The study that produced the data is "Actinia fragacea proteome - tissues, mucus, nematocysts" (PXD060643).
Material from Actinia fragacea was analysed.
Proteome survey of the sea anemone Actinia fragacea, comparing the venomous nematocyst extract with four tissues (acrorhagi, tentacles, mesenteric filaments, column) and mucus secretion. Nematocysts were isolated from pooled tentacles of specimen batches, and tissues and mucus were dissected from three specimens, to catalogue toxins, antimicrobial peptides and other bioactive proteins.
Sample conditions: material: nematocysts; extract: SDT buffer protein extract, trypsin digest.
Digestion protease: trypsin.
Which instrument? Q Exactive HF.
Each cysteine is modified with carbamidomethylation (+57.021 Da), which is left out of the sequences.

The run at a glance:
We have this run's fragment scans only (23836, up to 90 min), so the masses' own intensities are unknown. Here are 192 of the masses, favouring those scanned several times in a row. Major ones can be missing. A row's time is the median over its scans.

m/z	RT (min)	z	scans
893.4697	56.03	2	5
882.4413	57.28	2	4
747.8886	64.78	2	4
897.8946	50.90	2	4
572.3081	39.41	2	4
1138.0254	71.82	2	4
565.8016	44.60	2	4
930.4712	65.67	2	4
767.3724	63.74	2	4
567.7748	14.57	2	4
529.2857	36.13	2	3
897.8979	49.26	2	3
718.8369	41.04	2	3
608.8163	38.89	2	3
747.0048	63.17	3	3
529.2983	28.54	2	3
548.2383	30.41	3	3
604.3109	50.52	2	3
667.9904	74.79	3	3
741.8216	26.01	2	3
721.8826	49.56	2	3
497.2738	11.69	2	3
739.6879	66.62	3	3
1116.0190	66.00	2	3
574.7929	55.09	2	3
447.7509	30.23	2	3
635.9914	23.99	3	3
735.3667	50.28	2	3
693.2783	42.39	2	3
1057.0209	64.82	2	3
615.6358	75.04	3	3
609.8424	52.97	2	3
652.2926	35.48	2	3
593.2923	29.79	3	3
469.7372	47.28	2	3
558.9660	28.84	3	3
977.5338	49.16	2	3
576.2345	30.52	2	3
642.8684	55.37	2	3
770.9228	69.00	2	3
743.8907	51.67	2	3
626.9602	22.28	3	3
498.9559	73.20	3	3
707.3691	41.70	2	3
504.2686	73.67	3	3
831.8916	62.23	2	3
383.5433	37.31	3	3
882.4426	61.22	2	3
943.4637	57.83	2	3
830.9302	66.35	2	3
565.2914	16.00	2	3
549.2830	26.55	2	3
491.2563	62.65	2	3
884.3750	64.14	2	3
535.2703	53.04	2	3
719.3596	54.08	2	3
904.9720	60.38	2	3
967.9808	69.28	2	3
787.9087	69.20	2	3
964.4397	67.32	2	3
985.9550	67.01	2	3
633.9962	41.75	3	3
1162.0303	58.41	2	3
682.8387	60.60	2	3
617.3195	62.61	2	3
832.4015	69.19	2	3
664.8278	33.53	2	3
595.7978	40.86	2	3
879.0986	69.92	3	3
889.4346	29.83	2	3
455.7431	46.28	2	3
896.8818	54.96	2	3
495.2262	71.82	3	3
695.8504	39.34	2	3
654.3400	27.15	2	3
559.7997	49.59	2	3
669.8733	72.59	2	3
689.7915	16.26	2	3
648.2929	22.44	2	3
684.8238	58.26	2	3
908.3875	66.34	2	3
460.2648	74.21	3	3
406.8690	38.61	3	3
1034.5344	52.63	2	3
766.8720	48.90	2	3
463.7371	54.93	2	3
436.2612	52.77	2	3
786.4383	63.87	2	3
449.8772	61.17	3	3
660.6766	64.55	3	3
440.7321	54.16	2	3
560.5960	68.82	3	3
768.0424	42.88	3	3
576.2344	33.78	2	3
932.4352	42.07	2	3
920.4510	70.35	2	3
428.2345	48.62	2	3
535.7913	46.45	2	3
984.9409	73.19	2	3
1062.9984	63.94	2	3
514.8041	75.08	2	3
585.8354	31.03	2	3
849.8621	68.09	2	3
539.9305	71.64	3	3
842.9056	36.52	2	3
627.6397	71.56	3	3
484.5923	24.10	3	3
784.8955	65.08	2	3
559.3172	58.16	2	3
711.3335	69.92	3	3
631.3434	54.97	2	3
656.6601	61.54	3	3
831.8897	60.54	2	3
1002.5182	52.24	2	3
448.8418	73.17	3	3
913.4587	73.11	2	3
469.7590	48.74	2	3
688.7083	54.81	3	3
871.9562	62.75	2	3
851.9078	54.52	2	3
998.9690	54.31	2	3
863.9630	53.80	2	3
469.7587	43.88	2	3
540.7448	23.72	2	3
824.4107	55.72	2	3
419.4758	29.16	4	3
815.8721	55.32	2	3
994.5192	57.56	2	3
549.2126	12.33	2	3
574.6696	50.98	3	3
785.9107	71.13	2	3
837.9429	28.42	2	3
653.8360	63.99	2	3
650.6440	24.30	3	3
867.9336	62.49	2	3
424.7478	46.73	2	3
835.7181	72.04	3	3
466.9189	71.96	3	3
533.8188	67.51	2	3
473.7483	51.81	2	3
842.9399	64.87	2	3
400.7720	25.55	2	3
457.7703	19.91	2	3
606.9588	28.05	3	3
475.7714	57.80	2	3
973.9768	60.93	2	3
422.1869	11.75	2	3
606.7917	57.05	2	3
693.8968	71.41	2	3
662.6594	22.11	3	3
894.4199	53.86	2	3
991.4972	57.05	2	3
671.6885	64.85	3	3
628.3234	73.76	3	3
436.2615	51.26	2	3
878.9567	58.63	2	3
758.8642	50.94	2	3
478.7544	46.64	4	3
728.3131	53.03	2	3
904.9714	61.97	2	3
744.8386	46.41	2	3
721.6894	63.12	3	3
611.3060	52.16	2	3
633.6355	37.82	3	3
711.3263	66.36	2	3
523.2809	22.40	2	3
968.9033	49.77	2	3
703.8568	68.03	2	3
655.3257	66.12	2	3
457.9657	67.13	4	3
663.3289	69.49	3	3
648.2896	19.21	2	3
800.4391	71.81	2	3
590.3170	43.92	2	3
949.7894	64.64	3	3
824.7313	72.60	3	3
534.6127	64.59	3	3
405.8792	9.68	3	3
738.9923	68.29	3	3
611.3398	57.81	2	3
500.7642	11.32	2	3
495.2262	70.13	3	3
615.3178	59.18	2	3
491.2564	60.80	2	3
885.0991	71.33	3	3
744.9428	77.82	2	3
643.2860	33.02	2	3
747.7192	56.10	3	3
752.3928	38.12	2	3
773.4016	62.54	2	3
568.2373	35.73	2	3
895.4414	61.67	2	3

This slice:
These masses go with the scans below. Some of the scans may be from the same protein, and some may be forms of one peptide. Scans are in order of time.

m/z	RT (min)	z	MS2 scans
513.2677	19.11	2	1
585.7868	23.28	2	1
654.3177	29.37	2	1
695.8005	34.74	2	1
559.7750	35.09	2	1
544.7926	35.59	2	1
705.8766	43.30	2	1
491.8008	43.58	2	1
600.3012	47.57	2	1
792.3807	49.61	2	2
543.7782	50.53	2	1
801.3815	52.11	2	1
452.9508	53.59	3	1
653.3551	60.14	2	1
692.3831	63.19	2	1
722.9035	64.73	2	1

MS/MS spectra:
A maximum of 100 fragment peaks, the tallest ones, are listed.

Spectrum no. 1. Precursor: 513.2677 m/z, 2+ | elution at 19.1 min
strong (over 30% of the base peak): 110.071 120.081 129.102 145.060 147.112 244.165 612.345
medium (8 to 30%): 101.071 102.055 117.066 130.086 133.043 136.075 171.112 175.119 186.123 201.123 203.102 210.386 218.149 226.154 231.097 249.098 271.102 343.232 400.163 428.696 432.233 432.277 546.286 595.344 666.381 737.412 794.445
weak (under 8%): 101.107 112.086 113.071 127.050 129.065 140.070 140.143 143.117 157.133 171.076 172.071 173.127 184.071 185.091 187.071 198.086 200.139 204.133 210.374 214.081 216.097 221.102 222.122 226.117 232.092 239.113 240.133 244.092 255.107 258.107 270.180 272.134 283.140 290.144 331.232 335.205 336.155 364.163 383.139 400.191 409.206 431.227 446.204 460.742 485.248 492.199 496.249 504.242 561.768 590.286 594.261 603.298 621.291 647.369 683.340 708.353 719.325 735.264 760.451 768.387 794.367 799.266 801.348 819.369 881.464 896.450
Ions assigned: 147.112: y1 +K, 218.149: y2 +A, 331.232: y3 +I, 432.277: y4 +T, 595.344: y5 +Y, 666.381: y6 +A, 737.412: y7 +A, 794.445: y8 +G, 881.464: y9 +S, 145.060: b2 +SG, 232.092: b3 +S, 129.102: y1-H2O, 130.086: y1-NH3, 200.139: y2-H2O, 201.123: y2-NH3, 432.233: y9-H2O++, 460.742: y10-H2O++, 127.050: b2-H2O, 214.081: b3-H2O, 271.102: b4-H2O, 117.066: a2, 198.086: int SGA-H2O, 216.097: int SGA, 336.155: int AYT, 101.107: immonium K, 136.075: immonium Y
Potential peptides:
1) SGSGAAYTIAK (confidence 99%)
Protein: FERM, ARHGEF and pleckstrin domain-containing protein 1-like (LOC116291639, A0A6P8HFU6, Actinia tenebrosa)

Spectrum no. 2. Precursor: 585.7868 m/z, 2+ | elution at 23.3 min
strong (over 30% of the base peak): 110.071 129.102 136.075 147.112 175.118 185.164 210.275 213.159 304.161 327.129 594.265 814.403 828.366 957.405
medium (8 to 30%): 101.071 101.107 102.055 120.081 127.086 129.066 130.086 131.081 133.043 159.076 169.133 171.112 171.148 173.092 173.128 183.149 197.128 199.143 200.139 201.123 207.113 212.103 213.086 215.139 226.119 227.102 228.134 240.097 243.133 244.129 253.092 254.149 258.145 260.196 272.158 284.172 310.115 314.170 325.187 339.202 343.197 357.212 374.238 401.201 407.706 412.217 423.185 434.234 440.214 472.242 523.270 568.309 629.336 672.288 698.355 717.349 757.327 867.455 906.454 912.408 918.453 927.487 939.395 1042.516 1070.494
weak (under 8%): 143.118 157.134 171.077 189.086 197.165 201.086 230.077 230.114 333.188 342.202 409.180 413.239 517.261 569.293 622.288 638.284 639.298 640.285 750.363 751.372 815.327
Ions assigned: 175.118: y1 +R, 333.188: y3 +SA, 434.234: y4 +T, 594.265: y5 +C, 757.327: y6 +Y, 828.366: y7 +A, 957.405: y8 +E, 1070.494: y9 +I, 213.159: b2 +VI, 342.202: b3 +E, 413.239: b4 +A, 939.395: y8-H2O, 185.164: a2, 314.170: int IEA, 102.055: immonium E, 133.043: immonium C(cam), 136.075: immonium Y
Potential peptides:
1) VIEAYCTSAR at M+1 (confidence 99%)
Protein: Rho guanine nucleotide exchange factor 7-like isoform X1 (LOC116303476, A0A6P8IPT7, Actinia tenebrosa)

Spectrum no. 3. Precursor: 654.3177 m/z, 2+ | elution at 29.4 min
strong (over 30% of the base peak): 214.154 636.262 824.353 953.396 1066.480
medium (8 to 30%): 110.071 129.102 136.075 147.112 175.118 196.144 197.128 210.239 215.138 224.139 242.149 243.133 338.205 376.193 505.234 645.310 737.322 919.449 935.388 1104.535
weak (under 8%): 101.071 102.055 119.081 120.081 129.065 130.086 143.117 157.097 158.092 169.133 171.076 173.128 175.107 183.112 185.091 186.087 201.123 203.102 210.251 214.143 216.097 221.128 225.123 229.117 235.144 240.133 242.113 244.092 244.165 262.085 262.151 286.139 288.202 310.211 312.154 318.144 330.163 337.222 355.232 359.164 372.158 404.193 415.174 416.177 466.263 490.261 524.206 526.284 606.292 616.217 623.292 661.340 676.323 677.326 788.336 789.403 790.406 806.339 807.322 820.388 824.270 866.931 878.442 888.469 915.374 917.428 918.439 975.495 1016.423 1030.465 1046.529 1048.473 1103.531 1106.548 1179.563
Ions assigned: 175.118: y1 +R, 262.151: y2 +S, 376.193: y3 +N, 505.234: y4 +E, 737.322: y6 +TM, 824.353: y7 +S, 953.396: y8 +E, 1066.480: y9 +I, 1179.563: y10 +I, 242.149: b2 +QI, 355.232: b3 +I, 158.092: y1-NH3, 359.164: y3-NH3, 806.339: y7-H2O, 807.322: y7-NH3, 935.388: y8-H2O, 1048.473: y9-H2O, 224.139: b2-H2O, 225.123: b2-NH3, 337.222: b3-H2O, 338.205: b3-NH3, 466.263: b4-H2O, 101.071: a1, 214.154: a2, 645.310: p-H2O++, 215.138: int IE-CO, 216.097: int EN-CO, 243.133: int IE, 244.092: int EN, 312.154: int IES-H2O, 330.163: int IES, 102.055: immonium E
Potential peptides:
1) QIIESTMENSR (confidence 99%)
Protein: FERM, ARHGEF and pleckstrin domain-containing protein 1-like (LOC116291639, A0A6P8HFU6, Actinia tenebrosa)

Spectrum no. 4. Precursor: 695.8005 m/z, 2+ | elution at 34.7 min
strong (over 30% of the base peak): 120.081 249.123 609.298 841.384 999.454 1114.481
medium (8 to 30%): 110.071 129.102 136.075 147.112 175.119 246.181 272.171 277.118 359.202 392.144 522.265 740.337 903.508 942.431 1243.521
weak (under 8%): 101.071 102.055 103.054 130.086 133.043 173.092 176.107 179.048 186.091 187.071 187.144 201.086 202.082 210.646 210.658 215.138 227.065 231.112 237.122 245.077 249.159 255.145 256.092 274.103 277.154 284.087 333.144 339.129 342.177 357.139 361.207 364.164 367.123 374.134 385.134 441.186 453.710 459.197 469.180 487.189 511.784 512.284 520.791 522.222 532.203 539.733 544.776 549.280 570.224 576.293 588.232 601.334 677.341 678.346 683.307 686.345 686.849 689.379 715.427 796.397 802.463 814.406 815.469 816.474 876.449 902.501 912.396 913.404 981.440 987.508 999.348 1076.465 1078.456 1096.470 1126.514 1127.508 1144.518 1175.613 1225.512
Ions assigned: 175.119: y1 +R, 272.171: y2 +P, 359.202: y3 +S, 522.265: y4 +Y, 609.298: y5 +S, 740.337: y6 +M, 841.384: y7 +T, 942.431: y8 +T, 999.454: y9 +G, 1114.481: y10 +D, 1243.521: y11 +E, 277.118: b2 +FE, 392.144: b3 +D, 255.145: y2-NH3, 342.177: y3-NH3, 981.440: y9-H2O, 1096.470: y10-H2O, 1225.512: y11-H2O, 374.134: b3-H2O, 532.203: b5-H2O, 249.123: a2, 227.065: int ED-H2O, 245.077: int ED, 256.092: int DGT-H2O, 274.103: int DGT, 102.055: immonium E, 120.081: immonium F, 136.075: immonium Y
Potential peptides:
1) FEDGTTMSYSPR (confidence 99%)
Protein: Biliverdin reductase A-like (LOC116290024, A0A6P8HCP8, Actinia tenebrosa)

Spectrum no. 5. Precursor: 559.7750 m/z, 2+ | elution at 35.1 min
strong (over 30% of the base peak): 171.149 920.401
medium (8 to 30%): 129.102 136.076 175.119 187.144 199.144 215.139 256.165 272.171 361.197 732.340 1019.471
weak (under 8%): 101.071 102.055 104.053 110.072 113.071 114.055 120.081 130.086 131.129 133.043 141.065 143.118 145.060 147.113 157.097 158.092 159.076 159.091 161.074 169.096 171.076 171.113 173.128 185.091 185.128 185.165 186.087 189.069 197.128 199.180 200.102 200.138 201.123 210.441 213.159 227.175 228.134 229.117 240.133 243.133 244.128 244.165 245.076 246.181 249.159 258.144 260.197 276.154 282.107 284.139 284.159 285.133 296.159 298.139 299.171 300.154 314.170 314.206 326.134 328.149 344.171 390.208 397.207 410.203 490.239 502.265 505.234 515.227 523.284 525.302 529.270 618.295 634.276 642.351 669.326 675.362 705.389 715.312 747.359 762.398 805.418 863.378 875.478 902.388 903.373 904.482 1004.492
Ions assigned: 175.119: y1 +R, 361.197: y2 +W, 490.239: y3 +E, 618.295: y4 +Q, 732.340: y5 +N, 863.378: y6 +M, 920.401: y7 +G, 1019.471: y8 +V, 199.144: b2 +VV, 256.165: b3 +G, 158.092: y1-NH3, 344.171: y2-NH3, 715.312: y5-NH3, 902.388: y7-H2O, 903.373: y7-NH3, 171.149: a2, 129.102: int VG-CO, 157.097: int VG, 161.074: int GM-CO, 189.069: int GM, 101.071: immonium Q, 102.055: immonium E, 104.053: immonium M, 159.091: immonium W
Potential peptides:
1) VVGMNQEWR (confidence 99%)
Protein: procollagen-lysine 5-dioxygenase (LOC116302656, A0A6P8IM08, Actinia tenebrosa)

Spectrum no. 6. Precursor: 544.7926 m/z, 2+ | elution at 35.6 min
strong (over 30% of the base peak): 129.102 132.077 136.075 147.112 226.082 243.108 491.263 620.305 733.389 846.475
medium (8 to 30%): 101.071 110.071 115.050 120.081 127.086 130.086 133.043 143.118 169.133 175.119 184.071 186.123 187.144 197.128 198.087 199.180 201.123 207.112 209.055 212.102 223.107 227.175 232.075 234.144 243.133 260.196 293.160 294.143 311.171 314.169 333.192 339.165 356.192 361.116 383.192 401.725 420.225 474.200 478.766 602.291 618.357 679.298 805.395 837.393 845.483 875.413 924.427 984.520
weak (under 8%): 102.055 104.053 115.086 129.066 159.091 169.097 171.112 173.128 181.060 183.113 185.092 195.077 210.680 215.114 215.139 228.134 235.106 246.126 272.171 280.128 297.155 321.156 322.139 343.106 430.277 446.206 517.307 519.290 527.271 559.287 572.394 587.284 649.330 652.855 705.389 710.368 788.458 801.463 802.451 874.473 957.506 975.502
Ions assigned: 147.112: y1 +K, 260.196: y2 +I, 420.225: y3 +C, 491.263: y4 +A, 620.305: y5 +E, 733.389: y6 +L, 846.475: y7 +I, 243.108: b2 +NQ, 356.192: b3 +I, 129.102: y1-H2O, 130.086: y1-NH3, 602.291: y5-H2O, 957.506: y8-NH3, 478.766: y8-H2O++, 226.082: b2-NH3, 339.165: b3-NH3, 215.114: a2, 314.169: int LEA, 343.106: int EAC-H2O, 361.116: int EAC, 474.200: int LEAC, 101.071: immonium Q, 102.055: immonium E, 133.043: immonium C(cam)
Potential peptides:
1) NQILEACIK (confidence 99%)
Protein: procollagen-lysine 5-dioxygenase (LOC116302656, A0A6P8IM08, Actinia tenebrosa)

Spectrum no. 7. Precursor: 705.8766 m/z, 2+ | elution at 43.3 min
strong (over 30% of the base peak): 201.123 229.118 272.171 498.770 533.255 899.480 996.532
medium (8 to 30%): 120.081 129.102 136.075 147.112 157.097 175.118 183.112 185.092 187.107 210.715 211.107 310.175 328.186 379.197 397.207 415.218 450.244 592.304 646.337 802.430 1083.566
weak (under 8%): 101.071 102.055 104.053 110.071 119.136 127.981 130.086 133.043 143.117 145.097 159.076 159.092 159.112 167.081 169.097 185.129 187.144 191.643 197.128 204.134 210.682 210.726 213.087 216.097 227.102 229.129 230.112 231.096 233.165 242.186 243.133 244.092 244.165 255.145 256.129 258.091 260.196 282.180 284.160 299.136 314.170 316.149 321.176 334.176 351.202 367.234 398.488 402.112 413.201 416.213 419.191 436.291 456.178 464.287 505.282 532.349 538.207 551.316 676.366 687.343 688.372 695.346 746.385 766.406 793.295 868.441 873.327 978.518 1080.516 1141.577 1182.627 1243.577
Ions assigned: 147.112: y1 +K, 321.176: y3 +SS, 533.255: y5 +PD, 646.337: y6 +L, 802.430: y8 +GV, 899.480: y9 +P, 450.244: y9++, 996.532: y10 +P, 498.770: y10++, 1083.566: y11 +S, 1182.627: y12 +V, 229.118: b2 +EV, 328.186: b3 +V, 415.218: b4 +S, 129.102: y1-H2O, 130.086: y1-NH3, 978.518: y10-H2O, 211.107: b2-H2O, 310.175: b3-H2O, 397.207: b4-H2O, 102.055: a1, 201.123: a2, 157.097: int GV, 159.112: int VS-CO, 167.081: int SP-H2O, 169.097: int VS-H2O, 185.092: int SP, 187.107: int VS, 213.087: int PD, 284.160: int VSP, 351.202: int PPGV, 367.234: int PGVL, 413.201: int LPDS, 464.287: int PPGVL
Potential peptides:
1) EVVSPPGVLPDSSK (confidence 99%)
Protein: FERM, ARHGEF and pleckstrin domain-containing protein 1-like (LOC116291639, A0A6P8HFU6, Actinia tenebrosa)

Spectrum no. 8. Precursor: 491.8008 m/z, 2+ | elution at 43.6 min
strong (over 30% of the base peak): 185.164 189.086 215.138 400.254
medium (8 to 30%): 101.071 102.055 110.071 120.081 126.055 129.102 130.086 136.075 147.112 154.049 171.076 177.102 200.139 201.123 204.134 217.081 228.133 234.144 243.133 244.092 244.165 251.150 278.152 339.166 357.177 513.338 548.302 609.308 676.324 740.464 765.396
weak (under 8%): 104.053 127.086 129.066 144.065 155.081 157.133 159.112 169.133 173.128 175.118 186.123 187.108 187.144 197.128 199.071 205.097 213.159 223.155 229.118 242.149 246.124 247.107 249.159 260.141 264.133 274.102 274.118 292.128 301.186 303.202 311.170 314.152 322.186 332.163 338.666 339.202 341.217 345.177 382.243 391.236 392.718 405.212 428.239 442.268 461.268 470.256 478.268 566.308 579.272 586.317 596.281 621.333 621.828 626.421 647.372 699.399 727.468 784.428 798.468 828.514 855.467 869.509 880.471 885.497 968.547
Ions assigned: 147.112: y1 +K, 244.165: y2 +P, 513.338: y5 +GVL, 626.421: y6 +I, 740.464: y7 +N, 869.509: y8 +E, 243.133: b2 +IE, 357.177: b3 +N, 470.256: b4 +I, 129.102: y1-H2O, 130.086: y1-NH3, 339.166: b3-H2O, 215.138: a2, 442.268: a4, 102.055: immonium E
Potential peptides:
1) IENIGVLPK (confidence 99%)
Protein: Dynein assembly factor 1, axonemal-like (LOC116306433, A0A6P8IYV9, Actinia tenebrosa)

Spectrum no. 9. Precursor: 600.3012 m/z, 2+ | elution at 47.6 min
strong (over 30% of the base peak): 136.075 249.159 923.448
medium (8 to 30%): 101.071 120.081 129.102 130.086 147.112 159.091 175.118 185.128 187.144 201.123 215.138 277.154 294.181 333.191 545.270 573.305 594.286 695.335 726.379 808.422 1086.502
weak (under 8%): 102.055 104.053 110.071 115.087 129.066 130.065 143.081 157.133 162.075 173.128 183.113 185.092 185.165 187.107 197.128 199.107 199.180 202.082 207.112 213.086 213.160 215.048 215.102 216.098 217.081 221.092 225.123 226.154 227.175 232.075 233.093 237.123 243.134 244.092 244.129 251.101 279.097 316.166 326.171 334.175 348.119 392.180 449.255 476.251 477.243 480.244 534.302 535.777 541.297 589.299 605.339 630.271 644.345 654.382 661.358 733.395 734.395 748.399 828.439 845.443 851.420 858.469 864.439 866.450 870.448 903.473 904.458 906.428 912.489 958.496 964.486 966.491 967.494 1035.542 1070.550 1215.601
Ions assigned: 147.112: y1 +K, 294.181: y2 +F, 480.244: y4 +GE, 594.286: y5 +N, 695.335: y6 +T, 808.422: y7 +L, 923.448: y8 +D, 1086.502: y9 +Y, 277.154: b2 +IY, 392.180: b3 +D, 129.102: y1-H2O, 130.086: y1-NH3, 249.159: a2, 187.144: int LT-CO, 197.128: int LT-H2O, 215.138: int LT, 216.098: int TN, 251.101: int YD-CO, 279.097: int YD, 102.055: immonium E, 120.081: immonium F, 136.075: immonium Y
Potential peptides:
1) IYDLTNGEFK (confidence 99%)
Protein: NACHT and WD repeat domain-containing protein 2-like (LOC116289499, A0A6P8HIB2, Actinia tenebrosa)

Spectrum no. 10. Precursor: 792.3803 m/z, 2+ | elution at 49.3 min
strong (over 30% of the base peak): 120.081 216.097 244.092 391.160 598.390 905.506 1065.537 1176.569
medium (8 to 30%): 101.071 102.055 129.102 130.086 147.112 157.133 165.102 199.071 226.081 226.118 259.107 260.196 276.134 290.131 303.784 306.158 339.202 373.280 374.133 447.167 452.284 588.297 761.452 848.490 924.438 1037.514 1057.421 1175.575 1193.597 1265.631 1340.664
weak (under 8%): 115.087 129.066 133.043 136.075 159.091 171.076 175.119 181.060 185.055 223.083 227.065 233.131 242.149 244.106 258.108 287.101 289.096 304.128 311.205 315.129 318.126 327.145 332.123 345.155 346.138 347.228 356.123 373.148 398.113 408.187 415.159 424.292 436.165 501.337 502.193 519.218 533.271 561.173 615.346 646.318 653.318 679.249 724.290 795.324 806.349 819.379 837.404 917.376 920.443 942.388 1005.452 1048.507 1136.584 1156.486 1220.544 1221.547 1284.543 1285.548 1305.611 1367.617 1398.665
Ions assigned: 175.119: y1 +R, 837.404: y8, 924.438: y9 +S, 1037.514: y10 +I, 1136.584: y11 +V, 1265.631: y12 +E, 318.126: b2 +WM, 447.167: b3 +E, 1005.452: b9, 1220.544: b11 +QS, 290.131: a2, 101.071: immonium Q, 102.055: immonium E, 159.091: immonium W, 1221.547: b11 isotope
Potential peptides:
1) WMEVISSATQSSTR at M+1 (confidence 70%)
Protein: FERM, ARHGEF and pleckstrin domain-containing protein 1-like (LOC116291639, A0A6P8HFU6, Actinia tenebrosa), if the peptide is right

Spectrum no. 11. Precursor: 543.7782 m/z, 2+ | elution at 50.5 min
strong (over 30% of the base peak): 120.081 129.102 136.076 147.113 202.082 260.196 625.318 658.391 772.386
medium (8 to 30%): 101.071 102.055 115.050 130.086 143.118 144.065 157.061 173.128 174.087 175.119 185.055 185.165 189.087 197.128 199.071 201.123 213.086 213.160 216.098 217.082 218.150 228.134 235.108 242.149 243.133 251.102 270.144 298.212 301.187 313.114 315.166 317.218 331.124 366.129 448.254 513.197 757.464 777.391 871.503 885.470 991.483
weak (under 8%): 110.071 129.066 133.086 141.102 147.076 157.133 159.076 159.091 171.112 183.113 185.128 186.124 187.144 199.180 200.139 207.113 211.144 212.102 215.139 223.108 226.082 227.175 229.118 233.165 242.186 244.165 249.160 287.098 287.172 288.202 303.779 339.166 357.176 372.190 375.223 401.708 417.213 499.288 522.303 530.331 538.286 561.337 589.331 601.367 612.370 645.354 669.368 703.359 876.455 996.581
Ions assigned: 147.113: y1 +K, 260.196: y2 +I, 375.223: y3 +D, 538.286: y4 +Y, 625.318: y5 +S, 772.386: y6 +F, 885.470: y7 +I, 202.082: b2 +SN, 315.166: b3 +I, 129.102: y1-H2O, 130.086: y1-NH3, 242.186: y2-H2O, 185.055: b2-NH3, 174.087: a2, 287.172: a3, 366.129: int SYD, 513.197: int FSYD, 120.081: immonium F, 136.076: immonium Y
Potential peptides:
1) SNIFSYDIK (confidence 99%)
Protein: NACHT and WD repeat domain-containing protein 2-like (LOC116289499, A0A6P8HIB2, Actinia tenebrosa)

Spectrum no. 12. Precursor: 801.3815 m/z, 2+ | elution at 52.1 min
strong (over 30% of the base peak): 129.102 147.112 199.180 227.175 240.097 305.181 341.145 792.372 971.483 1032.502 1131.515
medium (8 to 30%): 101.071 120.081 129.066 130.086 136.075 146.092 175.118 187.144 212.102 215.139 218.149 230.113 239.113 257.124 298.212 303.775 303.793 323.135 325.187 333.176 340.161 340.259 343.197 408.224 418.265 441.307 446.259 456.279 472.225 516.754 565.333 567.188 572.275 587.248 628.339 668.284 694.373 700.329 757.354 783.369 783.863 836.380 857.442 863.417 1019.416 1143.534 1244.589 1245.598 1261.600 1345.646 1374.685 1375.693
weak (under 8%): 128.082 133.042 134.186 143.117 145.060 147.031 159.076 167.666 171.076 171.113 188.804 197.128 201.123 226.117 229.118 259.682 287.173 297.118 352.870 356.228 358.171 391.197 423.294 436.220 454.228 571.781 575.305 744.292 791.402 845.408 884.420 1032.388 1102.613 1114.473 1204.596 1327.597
Ions assigned: 147.112: y1 +K, 218.149: y2 +A, 305.181: y3 +S, 418.265: y4 +L, 565.333: y5 +F, 694.373: y6 +E, 857.442: y7 +Y, 971.483: y8 +N, 1131.515: y9 +C, 1244.589: y10 +L, 1345.646: y11 +T, 257.124: b2 +QQ, 358.171: b3 +T, 129.102: y1-H2O, 130.086: y1-NH3, 201.123: y2-NH3, 287.173: y3-H2O, 1114.473: y9-NH3, 239.113: b2-H2O, 240.097: b2-NH3, 340.161: b3-H2O, 341.145: b3-NH3, 454.228: b4-NH3, 1019.416: b8-H2O, 101.071: a1, 792.372: p-H2O++, 325.187: int QTL-H2O, 343.197: int QTL, 567.188: int CNYE, 120.081: immonium F, 133.042: immonium C(cam), 136.075: immonium Y, 1245.598: y10 isotope
Potential peptides:
1) QQTLCNYEFLSAK (confidence 99%)
Protein: NACHT and WD repeat domain-containing protein 2-like (LOC116289499, A0A6P8HIB2, Actinia tenebrosa)
Likely interfering peptide: IILTQPVCTEIGEK/2 at m/z 800.93, with 227.175: b2, 333.176: y3, 340.259: b3, 441.307: b4, 446.259: y4, 575.305: y5, 836.380: y7, 1032.502: y9, 1261.600: y11, 1374.685: y12

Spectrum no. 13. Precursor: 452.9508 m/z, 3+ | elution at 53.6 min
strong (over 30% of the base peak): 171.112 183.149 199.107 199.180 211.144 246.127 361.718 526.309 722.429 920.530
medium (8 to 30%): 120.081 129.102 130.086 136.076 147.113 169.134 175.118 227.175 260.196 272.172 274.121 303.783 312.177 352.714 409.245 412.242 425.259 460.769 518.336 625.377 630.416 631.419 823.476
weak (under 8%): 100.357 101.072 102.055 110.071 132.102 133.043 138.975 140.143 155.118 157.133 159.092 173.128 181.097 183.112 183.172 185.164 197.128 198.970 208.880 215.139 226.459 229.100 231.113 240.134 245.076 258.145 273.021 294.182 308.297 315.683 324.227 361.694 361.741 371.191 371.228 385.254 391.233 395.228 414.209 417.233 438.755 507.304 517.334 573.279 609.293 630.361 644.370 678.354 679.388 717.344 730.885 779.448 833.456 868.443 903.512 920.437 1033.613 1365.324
Ions assigned: 175.118: y1 +R, 312.177: y2 +H, 425.259: y3 +I, 526.309: y4 +T, 625.377: y5 +V, 722.429: y6 +P, 361.718: y6++, 823.476: y7 +T, 412.242: y7++, 920.530: y8 +P, 460.769: y8++, 1033.613: y9 +L, 227.175: b2 +IL, 324.227: b3 +P, 352.714: y6-H2O++, 199.180: a2, 169.134: int PV-CO, 171.112: int PT-CO, 181.097: int PT-H2O, 183.149: int LP-CO, 197.128: int PV, 199.107: int PT, 211.144: int LP, 215.139: int TI, 395.228: int PTPV, 409.245: int PLPT, 110.071: immonium H
Potential peptides:
1) ILPLPTPVTIHR (confidence 99%)
Protein: FERM, ARHGEF and pleckstrin domain-containing protein 1-like (LOC116291639, A0A6P8HFU6, Actinia tenebrosa)

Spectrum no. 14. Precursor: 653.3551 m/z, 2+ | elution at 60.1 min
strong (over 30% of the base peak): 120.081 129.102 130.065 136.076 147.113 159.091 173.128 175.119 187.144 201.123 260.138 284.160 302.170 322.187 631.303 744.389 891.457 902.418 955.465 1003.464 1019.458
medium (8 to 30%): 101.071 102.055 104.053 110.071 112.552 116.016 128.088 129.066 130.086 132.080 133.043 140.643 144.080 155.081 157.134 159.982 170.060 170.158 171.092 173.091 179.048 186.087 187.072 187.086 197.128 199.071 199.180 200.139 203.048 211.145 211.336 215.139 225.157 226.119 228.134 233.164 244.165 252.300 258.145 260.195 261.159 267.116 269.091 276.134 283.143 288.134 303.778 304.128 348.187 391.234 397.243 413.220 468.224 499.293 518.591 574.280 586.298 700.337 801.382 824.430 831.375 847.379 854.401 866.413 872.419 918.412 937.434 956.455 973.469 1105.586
Ions assigned: 147.113: y1 +K, 261.159: y2 +N, 348.187: y3 +S, 574.280: y5 +PE, 631.303: y6 +G, 744.389: y7 +L, 891.457: y8 +F, 1105.586: y10 +TL, 201.123: b2 +SL, 302.170: b3 +T, 129.102: y1-H2O, 130.086: y1-NH3, 284.160: b3-H2O, 397.243: b4-H2O, 173.128: a2, 102.055: immonium E, 120.081: immonium F
Potential peptides:
1) SLTLFLGPESNK (confidence 99%)
Protein: protein kinase C (LOC116292709, A0A6P8HJA4, Actinia tenebrosa)
Likely interfering peptide: TWTAM(+15.99)NTYFR/2 at m/z 653.80, with 175.119: y1, 288.134: b2, 322.187: y2, 586.298: y4, 700.337: y5, 847.379: y6, 918.412: y7, 1019.458: y8

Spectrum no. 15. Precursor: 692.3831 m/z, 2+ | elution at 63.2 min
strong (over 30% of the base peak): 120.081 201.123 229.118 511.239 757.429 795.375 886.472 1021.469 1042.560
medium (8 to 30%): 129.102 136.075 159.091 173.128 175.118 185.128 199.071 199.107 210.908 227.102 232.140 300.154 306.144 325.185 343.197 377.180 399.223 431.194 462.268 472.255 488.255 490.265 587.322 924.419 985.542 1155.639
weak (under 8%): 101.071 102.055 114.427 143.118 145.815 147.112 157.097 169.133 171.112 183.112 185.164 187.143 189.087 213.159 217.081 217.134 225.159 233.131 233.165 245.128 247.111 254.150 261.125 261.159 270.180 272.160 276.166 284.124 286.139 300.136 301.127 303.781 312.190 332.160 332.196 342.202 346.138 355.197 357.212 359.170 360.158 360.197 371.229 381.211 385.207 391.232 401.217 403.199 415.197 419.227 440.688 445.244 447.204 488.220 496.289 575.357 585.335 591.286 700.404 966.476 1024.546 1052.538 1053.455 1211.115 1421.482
Ions assigned: 175.118: y1 +R, 232.140: y2 +G, 360.197: y3 +Q, 488.255: y4 +Q, 587.322: y5 +V, 700.404: y6 +L, 757.429: y7 +G, 886.472: y8 +E, 985.542: y9 +V, 1042.560: y10 +G, 1155.639: y11 +I, 229.118: b2 +DL, 342.202: b3 +I, 399.223: b4 +G, 1024.546: y10-H2O, 381.211: b4-H2O, 201.123: a2, 371.229: a4, 270.180: int IGV, 286.139: int GVE, 300.154: int EGL, 101.071: immonium Q, 102.055: immonium E
Potential peptides:
1) DLIGVEGLVQQGR (confidence 99%)
Protein: FERM, ARHGEF and pleckstrin domain-containing protein 1-like (LOC116291639, A0A6P8HFU6, Actinia tenebrosa)

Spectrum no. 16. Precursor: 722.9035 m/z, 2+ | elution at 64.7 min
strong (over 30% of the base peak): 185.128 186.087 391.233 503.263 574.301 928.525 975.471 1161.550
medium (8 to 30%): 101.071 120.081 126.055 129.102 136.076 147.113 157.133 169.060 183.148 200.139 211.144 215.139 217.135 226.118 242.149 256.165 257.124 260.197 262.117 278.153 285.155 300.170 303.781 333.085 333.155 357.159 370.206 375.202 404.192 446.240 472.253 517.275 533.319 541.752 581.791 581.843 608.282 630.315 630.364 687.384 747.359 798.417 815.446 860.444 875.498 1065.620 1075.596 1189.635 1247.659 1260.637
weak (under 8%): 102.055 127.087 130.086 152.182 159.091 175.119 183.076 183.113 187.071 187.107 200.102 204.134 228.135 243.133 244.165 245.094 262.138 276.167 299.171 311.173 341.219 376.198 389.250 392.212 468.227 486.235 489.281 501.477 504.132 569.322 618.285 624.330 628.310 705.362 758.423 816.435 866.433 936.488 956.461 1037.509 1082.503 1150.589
Ions assigned: 147.113: y1 +K, 278.153: y2 +M, 503.263: y4 +PQ, 574.301: y5 +A, 687.384: y6 +I, 815.446: y7 +Q, 928.525: y8 +L, 1075.596: y9 +F, 1189.635: y10 +N, 185.128: b2 +IA, 256.165: b3 +A, 370.206: b4 +N, 517.275: b5 +F, 630.364: b6 +L, 758.423: b7 +Q, 129.102: y1-H2O, 130.086: y1-NH3, 486.235: y4-NH3, 798.417: y7-NH3, 157.133: a2, 489.281: a5, 257.124: int AAN, 333.155: int ANF, 357.159: int PQM, 375.202: int NFL, 404.192: int AANF, 446.240: int ANFL, 101.071: immonium Q, 120.081: immonium F
Potential peptides:
1) IAANFLQIAPQMK (confidence 99%)
Protein: Rho guanine nucleotide exchange factor 7-like isoform X1 (LOC116303476, A0A6P8IPT7, Actinia tenebrosa)

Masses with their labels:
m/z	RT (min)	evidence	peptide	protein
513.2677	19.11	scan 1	SGSGAAYTIAK	FERM, ARHGEF and pleckstrin domain-containing protein 1-like (A0A6P8HFU6)
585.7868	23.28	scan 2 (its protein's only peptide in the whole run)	VIEAYCTSAR at M+1	Rho guanine nucleotide exchange factor 7-like isoform X1 (A0A6P8IPT7) (rests on one peptide)
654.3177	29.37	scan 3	QIIESTMENSR	FERM, ARHGEF and pleckstrin domain-containing protein 1-like (A0A6P8HFU6)
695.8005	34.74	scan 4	FEDGTTMSYSPR	Biliverdin reductase A-like (A0A6P8HCP8)
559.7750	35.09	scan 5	VVGMNQEWR	procollagen-lysine 5-dioxygenase (A0A6P8IM08)
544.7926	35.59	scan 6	NQILEACIK	procollagen-lysine 5-dioxygenase (A0A6P8IM08)
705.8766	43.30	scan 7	EVVSPPGVLPDSSK	FERM, ARHGEF and pleckstrin domain-containing protein 1-like (A0A6P8HFU6)
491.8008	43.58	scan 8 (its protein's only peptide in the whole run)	IENIGVLPK	Dynein assembly factor 1, axonemal-like (A0A6P8IYV9) (rests on one peptide)
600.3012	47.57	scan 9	IYDLTNGEFK	NACHT and WD repeat domain-containing protein 2-like (A0A6P8HIB2)
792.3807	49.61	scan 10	WMEVISSATQSSTR at M+1 (uncertain)	FERM, ARHGEF and pleckstrin domain-containing protein 1-like (A0A6P8HFU6), if the peptide is right
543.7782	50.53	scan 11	SNIFSYDIK	NACHT and WD repeat domain-containing protein 2-like (A0A6P8HIB2)
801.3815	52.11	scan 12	QQTLCNYEFLSAK	NACHT and WD repeat domain-containing protein 2-like (A0A6P8HIB2)
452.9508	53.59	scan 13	ILPLPTPVTIHR	FERM, ARHGEF and pleckstrin domain-containing protein 1-like (A0A6P8HFU6)
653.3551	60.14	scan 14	SLTLFLGPESNK	protein kinase C (A0A6P8HJA4)
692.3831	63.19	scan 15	DLIGVEGLVQQGR	FERM, ARHGEF and pleckstrin domain-containing protein 1-like (A0A6P8HFU6)
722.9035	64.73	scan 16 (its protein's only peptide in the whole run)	IAANFLQIAPQMK	Rho guanine nucleotide exchange factor 7-like isoform X1 (A0A6P8IPT7) (rests on one peptide)

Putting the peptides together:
- Scans 1, 3, 7, 13 and 15: 5 peptides of FERM, ARHGEF and pleckstrin domain-containing protein 1-like (LOC116291639, A0A6P8HFU6, Actinia tenebrosa). These scans cover residues 332-342, 687-697, 719-732, 896-908 and 1083-1094 of its 1261 residues. Scan 10 may belong here too.
- Scans 2 and 16: 2 peptides of Rho guanine nucleotide exchange factor 7-like isoform X1 (LOC116303476, A0A6P8IPT7, Actinia tenebrosa). These scans cover residues 317-329 and 725-734 of its 867 residues.
- Scans 5 and 6: 2 peptides of procollagen-lysine 5-dioxygenase (LOC116302656, A0A6P8IM08, Actinia tenebrosa). These scans cover residues 65-73 and 382-390 of its 743 residues.
- Scans 9, 11 and 12: 3 peptides of NACHT and WD repeat domain-containing protein 2-like (LOC116289499, A0A6P8HIB2, Actinia tenebrosa). These scans cover residues 522-530, 1026-1038 and 1715-1724 of its 1851 residues.